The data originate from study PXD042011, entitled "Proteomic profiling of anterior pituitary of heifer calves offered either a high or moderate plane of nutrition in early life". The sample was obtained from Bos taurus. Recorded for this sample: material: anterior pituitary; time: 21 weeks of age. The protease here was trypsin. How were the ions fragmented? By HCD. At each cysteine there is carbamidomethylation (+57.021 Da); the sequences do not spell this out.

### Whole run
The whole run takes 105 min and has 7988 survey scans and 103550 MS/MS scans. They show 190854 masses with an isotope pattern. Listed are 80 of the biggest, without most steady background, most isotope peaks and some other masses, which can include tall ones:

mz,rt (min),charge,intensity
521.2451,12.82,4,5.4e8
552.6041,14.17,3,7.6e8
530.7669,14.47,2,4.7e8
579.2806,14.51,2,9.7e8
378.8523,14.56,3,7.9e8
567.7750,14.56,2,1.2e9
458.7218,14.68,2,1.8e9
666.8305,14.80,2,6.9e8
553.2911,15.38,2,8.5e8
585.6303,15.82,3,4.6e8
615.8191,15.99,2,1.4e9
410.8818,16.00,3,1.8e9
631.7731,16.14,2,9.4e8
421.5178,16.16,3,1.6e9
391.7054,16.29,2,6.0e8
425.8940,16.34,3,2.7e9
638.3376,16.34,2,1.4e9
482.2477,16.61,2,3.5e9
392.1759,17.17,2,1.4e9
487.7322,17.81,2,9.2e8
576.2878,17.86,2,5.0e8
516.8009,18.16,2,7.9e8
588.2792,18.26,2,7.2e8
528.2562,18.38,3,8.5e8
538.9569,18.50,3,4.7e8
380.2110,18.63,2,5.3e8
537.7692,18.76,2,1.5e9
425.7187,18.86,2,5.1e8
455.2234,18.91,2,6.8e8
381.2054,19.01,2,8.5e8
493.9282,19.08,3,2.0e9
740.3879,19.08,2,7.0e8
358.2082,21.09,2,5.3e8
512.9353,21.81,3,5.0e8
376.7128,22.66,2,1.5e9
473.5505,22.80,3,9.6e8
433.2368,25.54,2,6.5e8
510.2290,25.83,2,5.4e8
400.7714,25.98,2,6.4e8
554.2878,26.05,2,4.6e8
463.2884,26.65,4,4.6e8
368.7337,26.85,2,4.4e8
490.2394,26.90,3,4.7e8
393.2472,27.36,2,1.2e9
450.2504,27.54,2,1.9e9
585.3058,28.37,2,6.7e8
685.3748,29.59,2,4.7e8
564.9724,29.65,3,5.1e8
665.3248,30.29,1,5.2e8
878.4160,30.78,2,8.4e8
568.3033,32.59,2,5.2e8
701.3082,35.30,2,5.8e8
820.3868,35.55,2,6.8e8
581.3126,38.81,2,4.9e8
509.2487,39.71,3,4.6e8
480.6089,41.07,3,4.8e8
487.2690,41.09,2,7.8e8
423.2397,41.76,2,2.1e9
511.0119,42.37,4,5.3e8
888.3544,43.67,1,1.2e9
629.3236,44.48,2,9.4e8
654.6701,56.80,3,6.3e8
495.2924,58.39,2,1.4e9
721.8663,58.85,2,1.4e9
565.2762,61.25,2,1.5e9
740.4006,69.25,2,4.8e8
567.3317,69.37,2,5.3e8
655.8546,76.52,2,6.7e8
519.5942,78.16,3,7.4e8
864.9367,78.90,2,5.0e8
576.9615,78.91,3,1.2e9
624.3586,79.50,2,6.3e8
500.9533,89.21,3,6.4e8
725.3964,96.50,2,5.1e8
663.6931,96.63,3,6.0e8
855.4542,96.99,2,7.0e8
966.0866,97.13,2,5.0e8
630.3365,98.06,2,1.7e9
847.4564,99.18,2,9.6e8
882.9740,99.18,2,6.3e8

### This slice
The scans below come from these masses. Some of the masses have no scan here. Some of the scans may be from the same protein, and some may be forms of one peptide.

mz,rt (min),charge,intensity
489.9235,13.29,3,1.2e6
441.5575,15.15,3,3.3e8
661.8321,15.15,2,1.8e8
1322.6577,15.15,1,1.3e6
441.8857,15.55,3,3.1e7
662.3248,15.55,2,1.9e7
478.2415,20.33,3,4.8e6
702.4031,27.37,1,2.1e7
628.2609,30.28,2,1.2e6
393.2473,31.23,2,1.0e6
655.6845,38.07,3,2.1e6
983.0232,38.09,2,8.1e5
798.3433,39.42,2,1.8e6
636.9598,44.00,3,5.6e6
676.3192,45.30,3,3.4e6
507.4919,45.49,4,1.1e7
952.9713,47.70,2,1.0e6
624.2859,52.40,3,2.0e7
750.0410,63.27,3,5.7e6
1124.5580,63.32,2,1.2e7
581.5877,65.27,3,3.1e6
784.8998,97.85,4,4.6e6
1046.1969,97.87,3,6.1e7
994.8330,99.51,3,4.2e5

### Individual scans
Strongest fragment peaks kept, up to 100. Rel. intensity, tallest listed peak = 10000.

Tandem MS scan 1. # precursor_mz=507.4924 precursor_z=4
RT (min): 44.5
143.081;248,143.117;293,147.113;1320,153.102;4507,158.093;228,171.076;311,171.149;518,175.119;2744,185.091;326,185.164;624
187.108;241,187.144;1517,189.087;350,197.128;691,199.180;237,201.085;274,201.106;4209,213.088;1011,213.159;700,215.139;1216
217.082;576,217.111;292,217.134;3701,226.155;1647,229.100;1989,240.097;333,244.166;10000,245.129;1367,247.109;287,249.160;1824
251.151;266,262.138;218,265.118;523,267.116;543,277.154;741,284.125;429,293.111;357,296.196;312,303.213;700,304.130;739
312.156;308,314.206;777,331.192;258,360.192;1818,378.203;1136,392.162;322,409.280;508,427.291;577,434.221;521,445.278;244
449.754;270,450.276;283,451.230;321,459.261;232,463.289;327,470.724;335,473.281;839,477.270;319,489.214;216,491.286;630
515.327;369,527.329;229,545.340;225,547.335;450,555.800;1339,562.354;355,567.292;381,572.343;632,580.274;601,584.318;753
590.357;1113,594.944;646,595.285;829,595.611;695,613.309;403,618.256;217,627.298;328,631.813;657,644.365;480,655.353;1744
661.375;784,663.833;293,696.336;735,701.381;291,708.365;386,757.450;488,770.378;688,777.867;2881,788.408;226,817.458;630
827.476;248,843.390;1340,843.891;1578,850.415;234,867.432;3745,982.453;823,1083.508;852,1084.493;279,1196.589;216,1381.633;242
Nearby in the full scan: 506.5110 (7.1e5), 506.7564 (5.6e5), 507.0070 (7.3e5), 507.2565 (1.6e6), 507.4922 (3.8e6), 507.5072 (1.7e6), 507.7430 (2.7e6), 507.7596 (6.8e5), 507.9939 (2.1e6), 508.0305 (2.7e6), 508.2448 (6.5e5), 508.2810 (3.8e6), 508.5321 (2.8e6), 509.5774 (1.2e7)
Annotated peaks: 217.134 a2 | 777.867 y12²⁺ | 175.119 y1 | 843.891 y13²⁺ M+1 | 245.129 b2 | 843.390 y13²⁺ | 661.375 y5 | 696.336 y11²⁺ | 303.213 y2 | 631.813 y10²⁺ | 594.944 y14³⁺ | 547.335 y4 | 567.292 y9²⁺ | 470.724 y15⁴⁺ | 627.298 y15³⁺ | 450.276 y3 | 331.192 y5²⁺ | 158.093 y1-NH3
Potential peptides:
- FPPMYEENSRDNPFKR, very strong
Protein: Secretogranin-2 (SCG2, P20616)
Probable second peptide in the scan: LYTLVLTDPDAPSRKDPK, charge 4, m/z 508.03; its peaks: 147.113 y1 | 244.166 y2 | 277.154 b2 | 378.203 b3 | 491.286 b4 | 590.357 b5 | 827.476 y7

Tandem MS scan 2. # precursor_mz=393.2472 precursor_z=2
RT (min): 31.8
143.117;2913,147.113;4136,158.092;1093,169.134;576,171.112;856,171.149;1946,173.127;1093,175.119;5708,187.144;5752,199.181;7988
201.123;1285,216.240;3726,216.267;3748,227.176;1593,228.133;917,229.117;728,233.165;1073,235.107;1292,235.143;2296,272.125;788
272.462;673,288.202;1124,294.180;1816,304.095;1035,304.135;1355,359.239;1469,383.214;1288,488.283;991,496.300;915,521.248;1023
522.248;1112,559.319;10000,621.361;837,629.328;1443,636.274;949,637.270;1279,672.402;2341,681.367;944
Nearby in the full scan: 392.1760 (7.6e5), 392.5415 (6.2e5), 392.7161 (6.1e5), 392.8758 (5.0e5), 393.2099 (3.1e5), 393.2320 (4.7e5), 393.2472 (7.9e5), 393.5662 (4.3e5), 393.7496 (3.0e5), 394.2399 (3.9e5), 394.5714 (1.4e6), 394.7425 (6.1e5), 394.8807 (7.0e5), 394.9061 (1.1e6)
Annotated peaks: 559.319 y5 | 199.181 a2 | 175.119 y1 | 672.402 y6 | 227.176 b2 | 359.239 y3 | 288.202 y2 | 158.092 y1-NH3 | 488.283 y4 | 272.125 internal-AEA
Potential peptides:
- IIAEALR, weak
- ILAEAIR, weak
Protein: Secretogranin-2 (SCG2, P20616) (or a close relative)

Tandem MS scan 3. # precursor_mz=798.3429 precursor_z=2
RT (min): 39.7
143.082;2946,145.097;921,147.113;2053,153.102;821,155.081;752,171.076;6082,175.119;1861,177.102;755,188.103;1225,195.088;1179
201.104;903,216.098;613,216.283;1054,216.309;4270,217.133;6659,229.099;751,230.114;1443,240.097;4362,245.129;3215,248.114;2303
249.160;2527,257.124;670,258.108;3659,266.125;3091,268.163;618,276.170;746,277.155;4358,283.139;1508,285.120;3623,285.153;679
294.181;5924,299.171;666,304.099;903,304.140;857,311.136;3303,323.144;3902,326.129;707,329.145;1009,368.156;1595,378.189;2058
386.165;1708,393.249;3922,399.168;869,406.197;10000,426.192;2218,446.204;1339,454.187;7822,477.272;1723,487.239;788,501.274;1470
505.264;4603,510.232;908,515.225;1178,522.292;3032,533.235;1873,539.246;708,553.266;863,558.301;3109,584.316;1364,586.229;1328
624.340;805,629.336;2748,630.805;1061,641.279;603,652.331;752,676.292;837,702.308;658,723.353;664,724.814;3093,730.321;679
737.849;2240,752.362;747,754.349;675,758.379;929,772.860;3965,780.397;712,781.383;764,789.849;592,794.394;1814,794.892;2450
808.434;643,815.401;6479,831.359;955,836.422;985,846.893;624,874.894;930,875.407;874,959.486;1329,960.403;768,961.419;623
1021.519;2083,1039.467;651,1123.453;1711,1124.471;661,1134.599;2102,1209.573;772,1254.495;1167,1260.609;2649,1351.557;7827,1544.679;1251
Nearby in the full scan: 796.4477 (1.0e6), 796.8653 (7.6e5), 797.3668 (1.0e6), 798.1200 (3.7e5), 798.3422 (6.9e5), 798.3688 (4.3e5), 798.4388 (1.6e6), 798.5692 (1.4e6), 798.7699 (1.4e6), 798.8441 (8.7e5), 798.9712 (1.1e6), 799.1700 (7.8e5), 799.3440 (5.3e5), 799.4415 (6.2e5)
Annotated peaks: 1351.557 y11 | 217.133 a2 | 245.129 b2 | 724.814 y12²⁺ | 1123.453 y9 | 230.114 y2 | 1254.495 y10 | 831.359 y7 | 676.292 y11²⁺ | 960.403 y8 | 702.308 y6
Potential peptides:
- FPPMYEENSRDNP, strong
Protein: Secretogranin-2 (SCG2, P20616)

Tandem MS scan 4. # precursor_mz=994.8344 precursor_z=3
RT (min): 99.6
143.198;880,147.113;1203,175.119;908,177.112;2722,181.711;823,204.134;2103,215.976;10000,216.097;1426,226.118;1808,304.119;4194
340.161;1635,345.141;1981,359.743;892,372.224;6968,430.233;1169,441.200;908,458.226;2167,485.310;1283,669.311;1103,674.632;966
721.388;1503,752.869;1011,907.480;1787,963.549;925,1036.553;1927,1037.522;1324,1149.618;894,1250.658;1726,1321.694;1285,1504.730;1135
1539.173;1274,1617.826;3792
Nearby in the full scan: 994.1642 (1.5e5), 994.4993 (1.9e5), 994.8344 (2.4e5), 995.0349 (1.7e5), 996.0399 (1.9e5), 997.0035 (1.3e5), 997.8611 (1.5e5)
Annotated peaks: 458.226 b4 | 204.134 y2 | 345.141 b3 | 907.480 y8 | 1250.658 y11 | 340.161 internal-PQN | 721.388 y6 | 216.097 b2 | 1321.694 y12 | 147.113 y1 | 669.311 b6-NH3 | 441.200 b4-NH3 | 1149.618 y10
Potential peptides:
- TNEIVEEQYTPQNLATLESVFQELGK selected as M+2, strong
Protein: Secretogranin-2 (SCG2, P20616)

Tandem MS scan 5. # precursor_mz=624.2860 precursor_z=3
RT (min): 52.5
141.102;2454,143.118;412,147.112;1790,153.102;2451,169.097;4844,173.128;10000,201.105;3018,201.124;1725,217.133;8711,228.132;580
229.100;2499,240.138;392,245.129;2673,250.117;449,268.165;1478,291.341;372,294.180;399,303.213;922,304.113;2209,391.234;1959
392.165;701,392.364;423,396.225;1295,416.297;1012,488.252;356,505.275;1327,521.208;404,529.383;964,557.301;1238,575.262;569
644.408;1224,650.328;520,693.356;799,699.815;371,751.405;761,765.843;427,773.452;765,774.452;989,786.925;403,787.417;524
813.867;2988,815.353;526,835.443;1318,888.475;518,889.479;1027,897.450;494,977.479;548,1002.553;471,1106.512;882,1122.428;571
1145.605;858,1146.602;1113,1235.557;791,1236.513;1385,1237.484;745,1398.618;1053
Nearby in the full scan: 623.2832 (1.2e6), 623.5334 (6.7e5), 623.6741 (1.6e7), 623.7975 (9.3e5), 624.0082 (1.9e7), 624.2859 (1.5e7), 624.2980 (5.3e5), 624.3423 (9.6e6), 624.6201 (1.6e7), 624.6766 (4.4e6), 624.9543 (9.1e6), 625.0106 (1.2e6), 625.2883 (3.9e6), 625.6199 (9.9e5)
Relative to scan 1, this peptide measures about 156.10 Da lighter. Recurring here: that scan's b2. Moved by the same mass, divided by the ion's charge: that scan's y2 to 147.112 (y1 here), y3 to 294.180 (y2 here), y4 to 391.234 (y3 here), y5 to 505.275 (y4 here), y12²⁺ to 699.815 (y11²⁺ here).
Annotated peaks: 217.133 a2 | 813.867 y13²⁺ | 245.129 b2 | 391.234 y3 | 147.112 y1 | 505.275 y4 | 1398.618 y11 | 1106.512 y9 | 1235.557 y10 | 392.165 internal-PMY | 575.262 y14³⁺ | 977.479 y8 | 521.208 internal-PMYE | 294.180 y2 | 699.815 y11²⁺ | 488.252 y4-NH3
Potential peptides:
- FPPMYEENSRDNPFK, very strong
Protein: Secretogranin-2 (SCG2, P20616)

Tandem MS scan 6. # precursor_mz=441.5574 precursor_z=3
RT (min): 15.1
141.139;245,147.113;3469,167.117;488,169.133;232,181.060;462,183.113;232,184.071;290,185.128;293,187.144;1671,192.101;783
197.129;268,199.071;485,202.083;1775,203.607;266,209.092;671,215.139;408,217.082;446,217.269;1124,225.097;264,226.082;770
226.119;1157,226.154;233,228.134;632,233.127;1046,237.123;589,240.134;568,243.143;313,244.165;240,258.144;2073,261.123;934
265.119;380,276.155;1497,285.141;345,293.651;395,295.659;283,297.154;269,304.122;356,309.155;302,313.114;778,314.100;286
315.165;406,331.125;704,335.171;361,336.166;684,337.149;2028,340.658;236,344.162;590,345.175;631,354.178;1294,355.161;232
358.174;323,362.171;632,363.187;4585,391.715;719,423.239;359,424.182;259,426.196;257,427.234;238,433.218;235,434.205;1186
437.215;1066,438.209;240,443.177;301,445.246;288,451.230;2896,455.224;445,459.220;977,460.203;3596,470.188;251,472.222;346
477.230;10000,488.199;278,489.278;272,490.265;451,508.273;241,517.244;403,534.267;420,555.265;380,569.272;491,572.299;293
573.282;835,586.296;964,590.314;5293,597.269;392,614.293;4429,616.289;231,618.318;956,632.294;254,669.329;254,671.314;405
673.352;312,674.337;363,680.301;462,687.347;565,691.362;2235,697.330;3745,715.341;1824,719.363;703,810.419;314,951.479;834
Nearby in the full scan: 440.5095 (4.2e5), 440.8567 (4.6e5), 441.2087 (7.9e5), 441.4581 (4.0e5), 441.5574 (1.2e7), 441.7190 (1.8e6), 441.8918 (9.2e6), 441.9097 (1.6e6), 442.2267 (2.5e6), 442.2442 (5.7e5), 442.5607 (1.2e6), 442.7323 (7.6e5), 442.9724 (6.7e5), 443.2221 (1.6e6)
Annotated peaks: 477.230 y4 | 590.314 y5 | 363.187 y3 | 614.293 b5-H2O | 460.203 y4-NH3 | 147.113 y1 | 451.230 b4-H2O | 691.362 y6 | 258.144 y2-H2O | 715.341 b6-H2O | 202.083 internal-NS | 187.144 internal-TL-CO | 276.155 y2 | 354.178 b3-H2O | 226.119 b4-H2O²⁺ | 233.127 internal-PY-CO | 459.220 y4-H2O | 261.123 internal-PY | 573.282 y5-NH3 | 951.479 y8 | 313.114 internal-NSE-H2O | 226.082 b2-H2O | 331.125 internal-NSE | 228.134 internal-LN | 362.171 internal-PYT | 345.175 y3-H2O | 344.162 internal-PYT-H2O | 237.123 internal-YT-CO | 199.071 internal-SE-H2O | 490.265 internal-KPYT | 217.082 internal-SE | 215.139 internal-TL | 315.165 internal-LNS | 265.119 internal-YT | 674.337 y6-NH3 | 358.174 b6-H2O²⁺ | 243.143 internal-NK | 673.352 y6-H2O | 572.299 y5-H2O | 184.071 internal-NS-H2O | 295.659 y5²⁺ | 297.154 internal-LNS-H2O | 197.129 internal-TL-H2O | 226.154 internal-KP | 355.161 b3-NH3
Potential peptides:
- ENKPYTLNSEK, very strong
Protein: Secretogranin-2 (SCG2, P20616)

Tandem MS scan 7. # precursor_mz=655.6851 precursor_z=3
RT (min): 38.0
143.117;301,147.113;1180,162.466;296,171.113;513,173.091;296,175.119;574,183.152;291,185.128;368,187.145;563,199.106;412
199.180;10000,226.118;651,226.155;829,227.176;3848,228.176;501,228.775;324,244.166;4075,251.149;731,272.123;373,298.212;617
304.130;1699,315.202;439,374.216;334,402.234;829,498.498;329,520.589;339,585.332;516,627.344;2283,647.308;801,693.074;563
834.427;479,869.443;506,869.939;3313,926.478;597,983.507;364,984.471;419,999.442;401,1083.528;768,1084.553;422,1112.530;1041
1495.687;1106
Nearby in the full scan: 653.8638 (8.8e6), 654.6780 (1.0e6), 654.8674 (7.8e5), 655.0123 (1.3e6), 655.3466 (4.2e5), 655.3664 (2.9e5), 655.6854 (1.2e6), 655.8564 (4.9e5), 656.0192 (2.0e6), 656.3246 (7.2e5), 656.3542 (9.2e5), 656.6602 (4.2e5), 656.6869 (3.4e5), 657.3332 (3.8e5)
Annotated peaks: 199.180 a2 | 244.166 y2 | 227.176 b2 | 869.939 y16²⁺ | 627.344 y6 | 147.113 y1 | 226.155 y2-H2O | 402.234 y4 | 226.118 internal-PQ | 298.212 b3 | 926.478 y17²⁺ | 834.427 y15²⁺ | 315.202 y3 | 272.123 internal-AEA | 185.128 internal-IA
Potential peptides:
- IIAEALRQAENEPQSAPK, strong
Protein: Secretogranin-2 (SCG2, P20616)

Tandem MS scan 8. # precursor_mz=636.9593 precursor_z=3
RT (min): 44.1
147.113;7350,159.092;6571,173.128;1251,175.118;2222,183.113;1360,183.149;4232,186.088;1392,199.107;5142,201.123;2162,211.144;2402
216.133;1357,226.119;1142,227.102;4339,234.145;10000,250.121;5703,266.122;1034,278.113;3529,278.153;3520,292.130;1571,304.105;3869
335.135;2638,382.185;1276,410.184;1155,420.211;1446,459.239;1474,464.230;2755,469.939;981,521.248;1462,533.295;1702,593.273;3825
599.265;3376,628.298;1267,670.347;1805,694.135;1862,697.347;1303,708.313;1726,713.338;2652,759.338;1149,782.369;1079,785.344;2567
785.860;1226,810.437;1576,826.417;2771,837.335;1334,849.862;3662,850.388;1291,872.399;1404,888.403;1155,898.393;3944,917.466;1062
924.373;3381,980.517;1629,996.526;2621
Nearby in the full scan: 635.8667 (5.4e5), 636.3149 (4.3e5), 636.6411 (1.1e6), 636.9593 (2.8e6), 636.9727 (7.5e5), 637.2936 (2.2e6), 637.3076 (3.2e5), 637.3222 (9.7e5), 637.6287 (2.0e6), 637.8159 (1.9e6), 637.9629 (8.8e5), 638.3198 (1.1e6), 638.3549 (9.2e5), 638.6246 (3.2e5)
Annotated peaks: 147.113 y1 | 159.092 imm W | 183.149 a2 | 898.393 y15²⁺ | 593.273 y4 | 849.862 y14²⁺ | 278.153 y2 | 924.373 y7 | 599.265 y15³⁺ | 464.230 y3 | 785.344 y13²⁺ | 211.144 b2 | 670.347 b6 | 872.399 b8 | 837.335 y6
Potential peptides:
- LPESSRDSLSEDEWMK, very strong
Protein: Secretogranin-2 (SCG2, P20616)

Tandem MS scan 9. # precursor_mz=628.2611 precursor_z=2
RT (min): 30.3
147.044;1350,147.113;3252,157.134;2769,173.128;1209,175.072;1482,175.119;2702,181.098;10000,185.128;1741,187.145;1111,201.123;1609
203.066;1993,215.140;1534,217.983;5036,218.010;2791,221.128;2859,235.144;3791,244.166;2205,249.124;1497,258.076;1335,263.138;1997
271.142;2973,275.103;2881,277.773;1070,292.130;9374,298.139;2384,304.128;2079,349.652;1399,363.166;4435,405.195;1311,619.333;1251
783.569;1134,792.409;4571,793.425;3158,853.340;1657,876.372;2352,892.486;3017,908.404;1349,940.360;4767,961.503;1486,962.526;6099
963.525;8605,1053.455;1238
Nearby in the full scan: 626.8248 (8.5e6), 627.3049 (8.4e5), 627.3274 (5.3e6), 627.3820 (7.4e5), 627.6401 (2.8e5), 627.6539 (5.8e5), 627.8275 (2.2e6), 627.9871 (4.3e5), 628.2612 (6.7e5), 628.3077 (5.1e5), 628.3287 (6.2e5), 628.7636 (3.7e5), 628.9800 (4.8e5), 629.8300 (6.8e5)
Annotated peaks: 147.113 y1 | 298.139 b3-H2O | 876.372 y7-CH4SO | 203.066 b2 | 853.340 y6 | 175.072 a2 | 1053.455 y8
Potential peptides:
- DSLSEDEWM(+15.99)K, strong
Protein: Secretogranin-2 (SCG2, P20616)

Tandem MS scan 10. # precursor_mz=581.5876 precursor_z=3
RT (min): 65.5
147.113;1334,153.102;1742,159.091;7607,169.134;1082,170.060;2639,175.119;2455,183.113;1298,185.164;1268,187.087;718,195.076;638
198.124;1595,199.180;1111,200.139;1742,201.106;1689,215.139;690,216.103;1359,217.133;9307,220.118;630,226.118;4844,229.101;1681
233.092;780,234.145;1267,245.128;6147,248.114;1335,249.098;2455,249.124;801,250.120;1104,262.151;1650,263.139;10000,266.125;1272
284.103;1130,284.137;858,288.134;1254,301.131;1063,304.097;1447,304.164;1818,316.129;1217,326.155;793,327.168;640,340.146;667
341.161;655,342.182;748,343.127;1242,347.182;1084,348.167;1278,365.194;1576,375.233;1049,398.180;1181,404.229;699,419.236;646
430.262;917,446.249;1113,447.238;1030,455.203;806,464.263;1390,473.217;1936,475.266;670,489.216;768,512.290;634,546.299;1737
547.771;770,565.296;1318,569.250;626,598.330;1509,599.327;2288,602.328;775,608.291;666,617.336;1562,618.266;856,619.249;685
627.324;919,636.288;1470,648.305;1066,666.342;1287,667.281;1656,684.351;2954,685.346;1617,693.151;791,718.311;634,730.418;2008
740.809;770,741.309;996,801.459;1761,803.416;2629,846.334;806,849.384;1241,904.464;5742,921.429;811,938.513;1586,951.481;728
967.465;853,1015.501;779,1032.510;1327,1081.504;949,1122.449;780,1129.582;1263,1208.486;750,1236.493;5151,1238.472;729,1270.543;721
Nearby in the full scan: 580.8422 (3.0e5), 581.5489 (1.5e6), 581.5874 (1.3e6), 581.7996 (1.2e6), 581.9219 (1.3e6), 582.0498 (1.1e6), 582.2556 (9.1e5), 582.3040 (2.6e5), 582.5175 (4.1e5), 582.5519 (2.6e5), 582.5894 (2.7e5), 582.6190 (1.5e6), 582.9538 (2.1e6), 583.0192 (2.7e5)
Compared with scan 5, the neutral mass is about 128.10 Da lighter. The peaks in common include scan 5's b2. Moved by the same mass: scan 5's y3 to 263.139 (y2 here), y8 to 849.384 (y7 here), y11 to 1270.543 (y10 here).
Annotated peaks: 263.139 y2 | 217.133 a2 | 245.128 b2 | 473.217 b4 | 636.288 b5 | 849.384 y7 | 648.305 y5 | 741.309 y12-NH3²⁺ | 618.266 b5-H2O | 455.203 b4-H2O | 326.155 internal-PPM | 740.809 b12²⁺ | 489.216 internal-PPMY | 342.182 b3 | 1270.543 y10 | 608.291 a5 | 718.311 y6-NH3
Potential peptides:
- FPPMYEENSRDNPF, very strong
Protein: Secretogranin-2 (SCG2, P20616)

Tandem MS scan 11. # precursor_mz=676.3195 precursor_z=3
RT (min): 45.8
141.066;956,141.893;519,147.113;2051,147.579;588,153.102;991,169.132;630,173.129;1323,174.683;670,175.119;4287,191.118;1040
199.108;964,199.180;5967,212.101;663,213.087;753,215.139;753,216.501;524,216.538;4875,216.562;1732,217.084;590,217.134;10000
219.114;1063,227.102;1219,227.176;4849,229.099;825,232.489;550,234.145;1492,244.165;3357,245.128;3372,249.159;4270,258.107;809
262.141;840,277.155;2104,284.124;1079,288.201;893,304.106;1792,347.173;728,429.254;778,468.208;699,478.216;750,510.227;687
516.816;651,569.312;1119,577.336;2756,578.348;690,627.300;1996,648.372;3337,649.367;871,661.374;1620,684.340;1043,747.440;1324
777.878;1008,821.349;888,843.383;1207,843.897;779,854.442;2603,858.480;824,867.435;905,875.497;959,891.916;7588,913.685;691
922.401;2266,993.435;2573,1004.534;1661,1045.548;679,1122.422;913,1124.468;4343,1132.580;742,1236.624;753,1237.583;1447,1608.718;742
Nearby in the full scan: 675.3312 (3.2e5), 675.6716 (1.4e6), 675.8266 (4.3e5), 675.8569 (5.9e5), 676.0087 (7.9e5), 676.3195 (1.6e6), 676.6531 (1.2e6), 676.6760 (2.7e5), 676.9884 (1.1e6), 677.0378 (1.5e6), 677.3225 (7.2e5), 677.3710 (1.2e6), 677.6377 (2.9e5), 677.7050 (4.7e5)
Same neutral mass as scan 1, in a different charge state. Shared peaks include scan 1's b2, y1, y5, y12²⁺, y13²⁺ and y15³⁺.
Annotated peaks: 217.134 a2 | 891.916 y14²⁺ | 175.119 y1 | 245.128 b2 | 627.300 y15³⁺ | 661.374 y5 | 843.383 y13²⁺ | 777.878 y12²⁺
Potential peptides:
- FPPMYEENSRDNPFKR, strong
Protein: Secretogranin-2 (SCG2, P20616)

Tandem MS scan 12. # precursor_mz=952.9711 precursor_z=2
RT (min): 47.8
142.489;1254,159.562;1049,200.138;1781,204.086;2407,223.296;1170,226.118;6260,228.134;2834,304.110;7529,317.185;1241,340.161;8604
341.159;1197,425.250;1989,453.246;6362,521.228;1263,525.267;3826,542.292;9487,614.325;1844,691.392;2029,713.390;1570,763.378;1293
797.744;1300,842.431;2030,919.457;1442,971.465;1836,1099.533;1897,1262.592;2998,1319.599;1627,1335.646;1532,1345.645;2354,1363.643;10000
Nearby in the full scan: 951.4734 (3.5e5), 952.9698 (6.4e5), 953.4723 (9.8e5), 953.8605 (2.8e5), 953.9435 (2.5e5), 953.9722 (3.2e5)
Annotated peaks: 1363.643 b11 | 542.292 y5 | 340.161 internal-PQN | 453.246 internal-PQNL | 226.118 internal-PQ | 525.267 y5-NH3 | 1262.592 b10 | 228.134 internal-NL | 1345.645 b11-H2O | 842.431 b7 | 1099.533 b9 | 614.325 b5 | 971.465 b8 | 200.138 internal-NL-CO | 713.390 b6 | 1335.646 a11 | 317.185 y3
Potential peptides:
- RTNEIVEEQYTPQNLA, very strong
Protein: Secretogranin-2 (SCG2, P20616)

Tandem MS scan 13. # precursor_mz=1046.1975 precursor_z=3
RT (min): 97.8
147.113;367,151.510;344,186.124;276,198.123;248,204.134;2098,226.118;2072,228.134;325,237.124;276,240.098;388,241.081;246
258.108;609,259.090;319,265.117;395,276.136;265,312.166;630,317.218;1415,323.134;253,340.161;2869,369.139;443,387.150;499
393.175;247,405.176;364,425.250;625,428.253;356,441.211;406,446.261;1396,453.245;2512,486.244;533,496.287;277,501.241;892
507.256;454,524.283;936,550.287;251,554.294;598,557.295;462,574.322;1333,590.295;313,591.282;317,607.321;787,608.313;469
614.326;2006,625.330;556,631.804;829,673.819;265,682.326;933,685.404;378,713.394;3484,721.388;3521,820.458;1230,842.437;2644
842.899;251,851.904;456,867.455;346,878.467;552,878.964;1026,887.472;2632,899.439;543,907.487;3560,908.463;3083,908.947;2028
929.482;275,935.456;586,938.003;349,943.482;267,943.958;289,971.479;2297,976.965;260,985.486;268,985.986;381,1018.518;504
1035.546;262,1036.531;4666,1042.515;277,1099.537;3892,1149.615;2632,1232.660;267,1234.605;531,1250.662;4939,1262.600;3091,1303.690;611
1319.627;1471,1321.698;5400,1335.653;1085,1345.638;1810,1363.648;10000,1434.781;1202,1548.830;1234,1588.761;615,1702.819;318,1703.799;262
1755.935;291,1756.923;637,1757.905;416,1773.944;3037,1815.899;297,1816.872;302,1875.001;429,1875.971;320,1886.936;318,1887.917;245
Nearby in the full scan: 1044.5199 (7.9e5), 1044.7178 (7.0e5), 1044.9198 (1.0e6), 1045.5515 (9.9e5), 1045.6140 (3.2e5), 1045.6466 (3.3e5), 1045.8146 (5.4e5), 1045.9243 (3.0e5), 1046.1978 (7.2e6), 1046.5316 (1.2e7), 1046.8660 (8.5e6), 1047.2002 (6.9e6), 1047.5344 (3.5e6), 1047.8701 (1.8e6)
Against scan 12, the neutral mass is about 1231.64 Da heavier. Shared peaks include that scan's b5, b6, b7, b8, b9, b10 and b11. Moved by the same mass: scan 12's y3 to 1548.830 (y14 here), y5 to 1773.944 (y16 here).
Annotated peaks: 1363.648 b11 | 1321.698 y12 | 1250.662 y11 | 1036.531 y9 | 1099.537 b9 | 907.487 y8 | 721.388 y6 | 713.394 b6 | 1262.600 b10 | 1773.944 y16 | 340.161 internal-PQN | 842.437 b7 | 887.472 y16²⁺ | 1149.615 y10 | 453.245 internal-PQNL | 971.479 b8 | 204.134 y2 | 226.118 internal-PQ | 614.326 b5 | 1345.638 b11-H2O | 317.218 y3 | 446.261 y4 | 574.322 y5 | 1548.830 y14 | 820.458 y7 | 1434.781 y13 | 1335.653 a11 | 878.964 y16-NH3²⁺ | 524.283 internal-PQNLA | 682.326 b11²⁺ | 501.241 b4 | 631.804 b10²⁺ | 1756.923 y16-NH3 | 1588.761 b13 | 1303.690 y12-H2O | 258.108 internal-EQ | 935.456 b16-NH3²⁺ | 625.330 internal-PQNLAT | 878.467 y16-H2O²⁺ | 899.439 b15-H2O²⁺ | 486.244 b8²⁺ | 1234.605 a10 | 1018.518 y9-H2O | 387.150 internal-EEQ | 557.295 y5-NH3 | 851.904 b14²⁺ | 369.139 internal-EEQ-H2O | 1875.001 y17 | 441.211 internal-TPQN | 265.117 internal-YT | 240.098 internal-EQ-H2O | 985.986 b17-H2O²⁺ M+1 | 685.404 a6 | 147.113 y1 | 405.176 internal-FQE | 428.253 y4-H2O | 938.003 y17²⁺ | 228.134 internal-NL | 1886.936 b16 | 1815.899 b15 | 1755.935 y16-H2O | 943.958 b16²⁺ | 1042.515 b18-NH3²⁺ | 237.124 internal-YT-CO | 186.124 y2-H2O | 929.482 y17-NH3²⁺ | 985.486 b17-H2O²⁺ | 1232.660 y11-H2O | 943.482 a8 | 276.136 internal-FQ | 673.819 b11-NH3²⁺ | 842.899 b14-H2O²⁺ | 198.123 internal-PQ-CO | 393.175 internal-QYT
Potential peptides:
- RTNEIVEEQYTPQNLATLESVFQELGK, very strong
Protein: Secretogranin-2 (SCG2, P20616)

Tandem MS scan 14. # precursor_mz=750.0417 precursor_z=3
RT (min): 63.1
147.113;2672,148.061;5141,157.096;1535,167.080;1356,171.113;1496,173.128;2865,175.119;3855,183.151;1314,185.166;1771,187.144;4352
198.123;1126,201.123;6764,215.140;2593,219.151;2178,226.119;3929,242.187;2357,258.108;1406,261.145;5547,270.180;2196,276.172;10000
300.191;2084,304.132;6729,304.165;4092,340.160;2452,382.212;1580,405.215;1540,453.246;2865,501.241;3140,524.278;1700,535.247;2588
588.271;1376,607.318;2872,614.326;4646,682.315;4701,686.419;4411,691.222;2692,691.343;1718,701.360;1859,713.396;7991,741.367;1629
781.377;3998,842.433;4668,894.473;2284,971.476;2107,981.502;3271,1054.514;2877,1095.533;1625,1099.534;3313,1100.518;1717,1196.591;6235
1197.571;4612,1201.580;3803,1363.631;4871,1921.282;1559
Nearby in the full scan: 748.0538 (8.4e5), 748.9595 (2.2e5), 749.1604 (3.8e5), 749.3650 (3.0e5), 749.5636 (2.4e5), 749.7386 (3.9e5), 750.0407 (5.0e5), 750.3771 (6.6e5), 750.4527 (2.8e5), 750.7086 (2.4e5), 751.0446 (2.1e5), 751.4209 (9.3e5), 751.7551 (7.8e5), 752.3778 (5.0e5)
Compared with scan 12, the neutral mass is about 343.18 Da heavier. Shared peaks include that scan's b5, b6, b7, b8, b9 and b11.
Annotated peaks: 713.396 b6 | 261.145 y2 | 148.061 y1 | 1363.631 b11 | 682.315 b11²⁺ | 842.433 b7 | 614.326 b5 | 1099.534 b9 | 501.241 b4 | 453.246 internal-PQNL | 340.160 internal-PQN | 971.476 b8 | 524.278 internal-PQNLA
Potential peptides:
- RTNEIVEEQYTPQNLATLE, very strong
Protein: Secretogranin-2 (SCG2, P20616)

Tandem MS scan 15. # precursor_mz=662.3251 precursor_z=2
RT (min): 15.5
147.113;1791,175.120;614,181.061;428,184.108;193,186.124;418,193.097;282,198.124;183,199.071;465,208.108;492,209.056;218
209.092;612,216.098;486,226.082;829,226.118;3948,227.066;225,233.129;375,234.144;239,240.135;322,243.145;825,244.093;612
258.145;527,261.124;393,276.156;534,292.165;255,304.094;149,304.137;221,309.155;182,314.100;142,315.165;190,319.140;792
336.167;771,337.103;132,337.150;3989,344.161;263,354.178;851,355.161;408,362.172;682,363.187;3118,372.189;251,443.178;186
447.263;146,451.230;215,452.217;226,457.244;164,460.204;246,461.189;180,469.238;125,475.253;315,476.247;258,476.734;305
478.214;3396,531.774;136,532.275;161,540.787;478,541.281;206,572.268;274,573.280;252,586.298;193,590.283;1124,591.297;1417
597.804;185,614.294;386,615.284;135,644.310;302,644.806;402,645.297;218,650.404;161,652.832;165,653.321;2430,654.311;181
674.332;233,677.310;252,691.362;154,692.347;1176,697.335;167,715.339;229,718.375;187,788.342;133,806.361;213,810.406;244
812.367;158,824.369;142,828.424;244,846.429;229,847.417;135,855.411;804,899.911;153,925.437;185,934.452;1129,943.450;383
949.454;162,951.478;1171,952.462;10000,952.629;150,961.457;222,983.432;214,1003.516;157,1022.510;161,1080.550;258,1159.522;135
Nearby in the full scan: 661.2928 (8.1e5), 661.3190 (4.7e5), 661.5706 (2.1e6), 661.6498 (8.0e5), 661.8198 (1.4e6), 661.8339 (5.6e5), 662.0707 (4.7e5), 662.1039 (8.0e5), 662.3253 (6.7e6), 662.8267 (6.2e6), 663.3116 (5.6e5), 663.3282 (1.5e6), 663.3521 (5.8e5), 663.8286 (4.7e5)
Compared with scan 6, the neutral mass is about 0.99 Da heavier. Recurring here: scan 6's y1, y2 and y3. Shifted by that mass: scan 6's y4 to 478.214, y5 to 591.297, y6 to 692.347, y8 to 952.462.
Annotated peaks: 952.462 y8 | 478.214 y4 | 363.187 y3 | 653.321 p-H2O²⁺ | 147.113 y1 | 591.297 y5 | 692.347 y6 | 934.452 y8-H2O | 590.283 internal-PYTLN(+0.98) | 354.178 b3-H2O | 226.082 b2-H2O | 243.145 internal-NK | 855.411 y7 | 362.172 internal-PYT | 244.093 b2 | 276.156 y2 | 258.145 y2-H2O | 216.098 a2 | 540.787 y9²⁺ | 355.161 b3-NH3 | 261.124 internal-PY | 614.294 b5-H2O | 943.450 b8-H2O | 233.129 internal-PY-CO | 475.253 internal-PYTL | 476.734 y8²⁺ | 344.161 internal-PYT-H2O | 1080.550 y9 | 573.280 y5-H2O | 677.310 internal-PYTLN(+0.98)S | 372.189 b3 | 460.204 y4-H2O | 828.424 b7-H2O | 674.332 y6-H2O | 715.339 b6-H2O | 846.429 b7 | 452.217 b4-NH3 | 227.066 b2-NH3 | 961.457 b8 | 451.230 b4-H2O | 597.804 y10²⁺ | 461.189 y4-NH3 | 532.275 y9-NH3²⁺ | 531.774 y9-H2O²⁺ | 1159.522 b10-H2O | 615.284 b5-NH3 | 469.238 b4
Potential peptides:
- ENKPYTLN(+0.98)SEK, very strong
Protein: Secretogranin-2 (SCG2, P20616)

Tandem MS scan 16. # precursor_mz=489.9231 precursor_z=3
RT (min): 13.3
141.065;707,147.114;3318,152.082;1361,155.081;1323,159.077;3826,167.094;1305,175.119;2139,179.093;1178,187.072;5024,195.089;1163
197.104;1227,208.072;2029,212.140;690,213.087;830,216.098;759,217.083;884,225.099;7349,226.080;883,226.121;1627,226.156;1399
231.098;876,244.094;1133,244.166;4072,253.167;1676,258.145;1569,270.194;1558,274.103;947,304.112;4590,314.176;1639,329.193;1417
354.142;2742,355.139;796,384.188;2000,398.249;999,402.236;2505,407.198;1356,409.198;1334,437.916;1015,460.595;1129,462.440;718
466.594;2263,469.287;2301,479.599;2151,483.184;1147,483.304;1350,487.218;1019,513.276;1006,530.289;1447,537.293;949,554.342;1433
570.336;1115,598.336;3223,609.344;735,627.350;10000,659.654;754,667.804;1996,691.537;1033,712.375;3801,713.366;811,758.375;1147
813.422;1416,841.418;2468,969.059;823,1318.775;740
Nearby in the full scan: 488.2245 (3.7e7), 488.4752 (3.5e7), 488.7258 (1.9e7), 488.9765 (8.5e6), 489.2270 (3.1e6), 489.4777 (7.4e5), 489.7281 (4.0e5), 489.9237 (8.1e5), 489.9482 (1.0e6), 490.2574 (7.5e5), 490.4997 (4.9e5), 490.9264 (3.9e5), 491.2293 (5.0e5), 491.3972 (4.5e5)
Compared with scan 7, the neutral mass is about 497.29 Da lighter. Shared peaks include that scan's y1, y2, y4 and y6.
Annotated peaks: 627.350 y6 | 244.166 y2 | 712.375 b6 | 147.114 y1 | 598.336 b5 | 402.236 y4 | 841.418 b7 | 469.287 b4 | 384.188 internal-PQSA | 253.167 b2-NH3 | 314.176 y6²⁺ | 270.194 b2 | 530.289 y5 | 813.422 a7 | 226.156 y2-H2O | 570.336 a5 | 513.276 y5-NH3 | 398.249 b3 | 609.344 y6-H2O
Potential peptides:
- LRQAENEPQSAPK, very strong
Protein: Secretogranin-2 (SCG2, P20616)

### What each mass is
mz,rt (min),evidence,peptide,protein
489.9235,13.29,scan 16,LRQAENEPQSAPK,SCG2
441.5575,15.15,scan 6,ENKPYTLNSEK,SCG2
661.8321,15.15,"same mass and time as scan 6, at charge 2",ENKPYTLNSEK,SCG2
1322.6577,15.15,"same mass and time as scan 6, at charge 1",ENKPYTLNSEK,SCG2
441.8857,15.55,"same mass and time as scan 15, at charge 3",ENKPYTLN(+0.98)SEK,SCG2
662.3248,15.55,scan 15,ENKPYTLN(+0.98)SEK,SCG2
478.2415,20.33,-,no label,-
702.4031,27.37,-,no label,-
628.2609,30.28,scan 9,DSLSEDEWM(+15.99)K,SCG2
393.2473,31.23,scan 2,IIAEALR (I or L uncertain),SCG2 (or a close relative)
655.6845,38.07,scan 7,IIAEALRQAENEPQSAPK,SCG2
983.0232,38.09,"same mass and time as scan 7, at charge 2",IIAEALRQAENEPQSAPK,SCG2
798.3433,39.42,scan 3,FPPMYEENSRDNP,SCG2
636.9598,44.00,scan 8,LPESSRDSLSEDEWMK,SCG2
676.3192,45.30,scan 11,FPPMYEENSRDNPFKR,SCG2
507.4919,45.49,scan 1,FPPMYEENSRDNPFKR,SCG2
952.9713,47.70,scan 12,RTNEIVEEQYTPQNLA,SCG2
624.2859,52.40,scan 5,FPPMYEENSRDNPFK,SCG2
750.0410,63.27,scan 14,RTNEIVEEQYTPQNLATLE,SCG2
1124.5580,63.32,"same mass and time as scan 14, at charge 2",RTNEIVEEQYTPQNLATLE,SCG2
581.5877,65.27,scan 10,FPPMYEENSRDNPF,SCG2
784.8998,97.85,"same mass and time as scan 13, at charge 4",RTNEIVEEQYTPQNLATLESVFQELGK,SCG2
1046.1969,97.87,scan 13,RTNEIVEEQYTPQNLATLESVFQELGK,SCG2
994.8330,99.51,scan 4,TNEIVEEQYTPQNLATLESVFQELGK selected as M+2,SCG2

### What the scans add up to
- Scans 1, 2, 3, 4, 5, 6, 7, 8, 9, 10, 11, 12, 13, 14, 15 and 16: 14 peptides of Secretogranin-2 (SCG2, P20616). These scans cover residues 96-140 and 165-206 of its 613 residues. 1 of the peptides could also come from a close relative.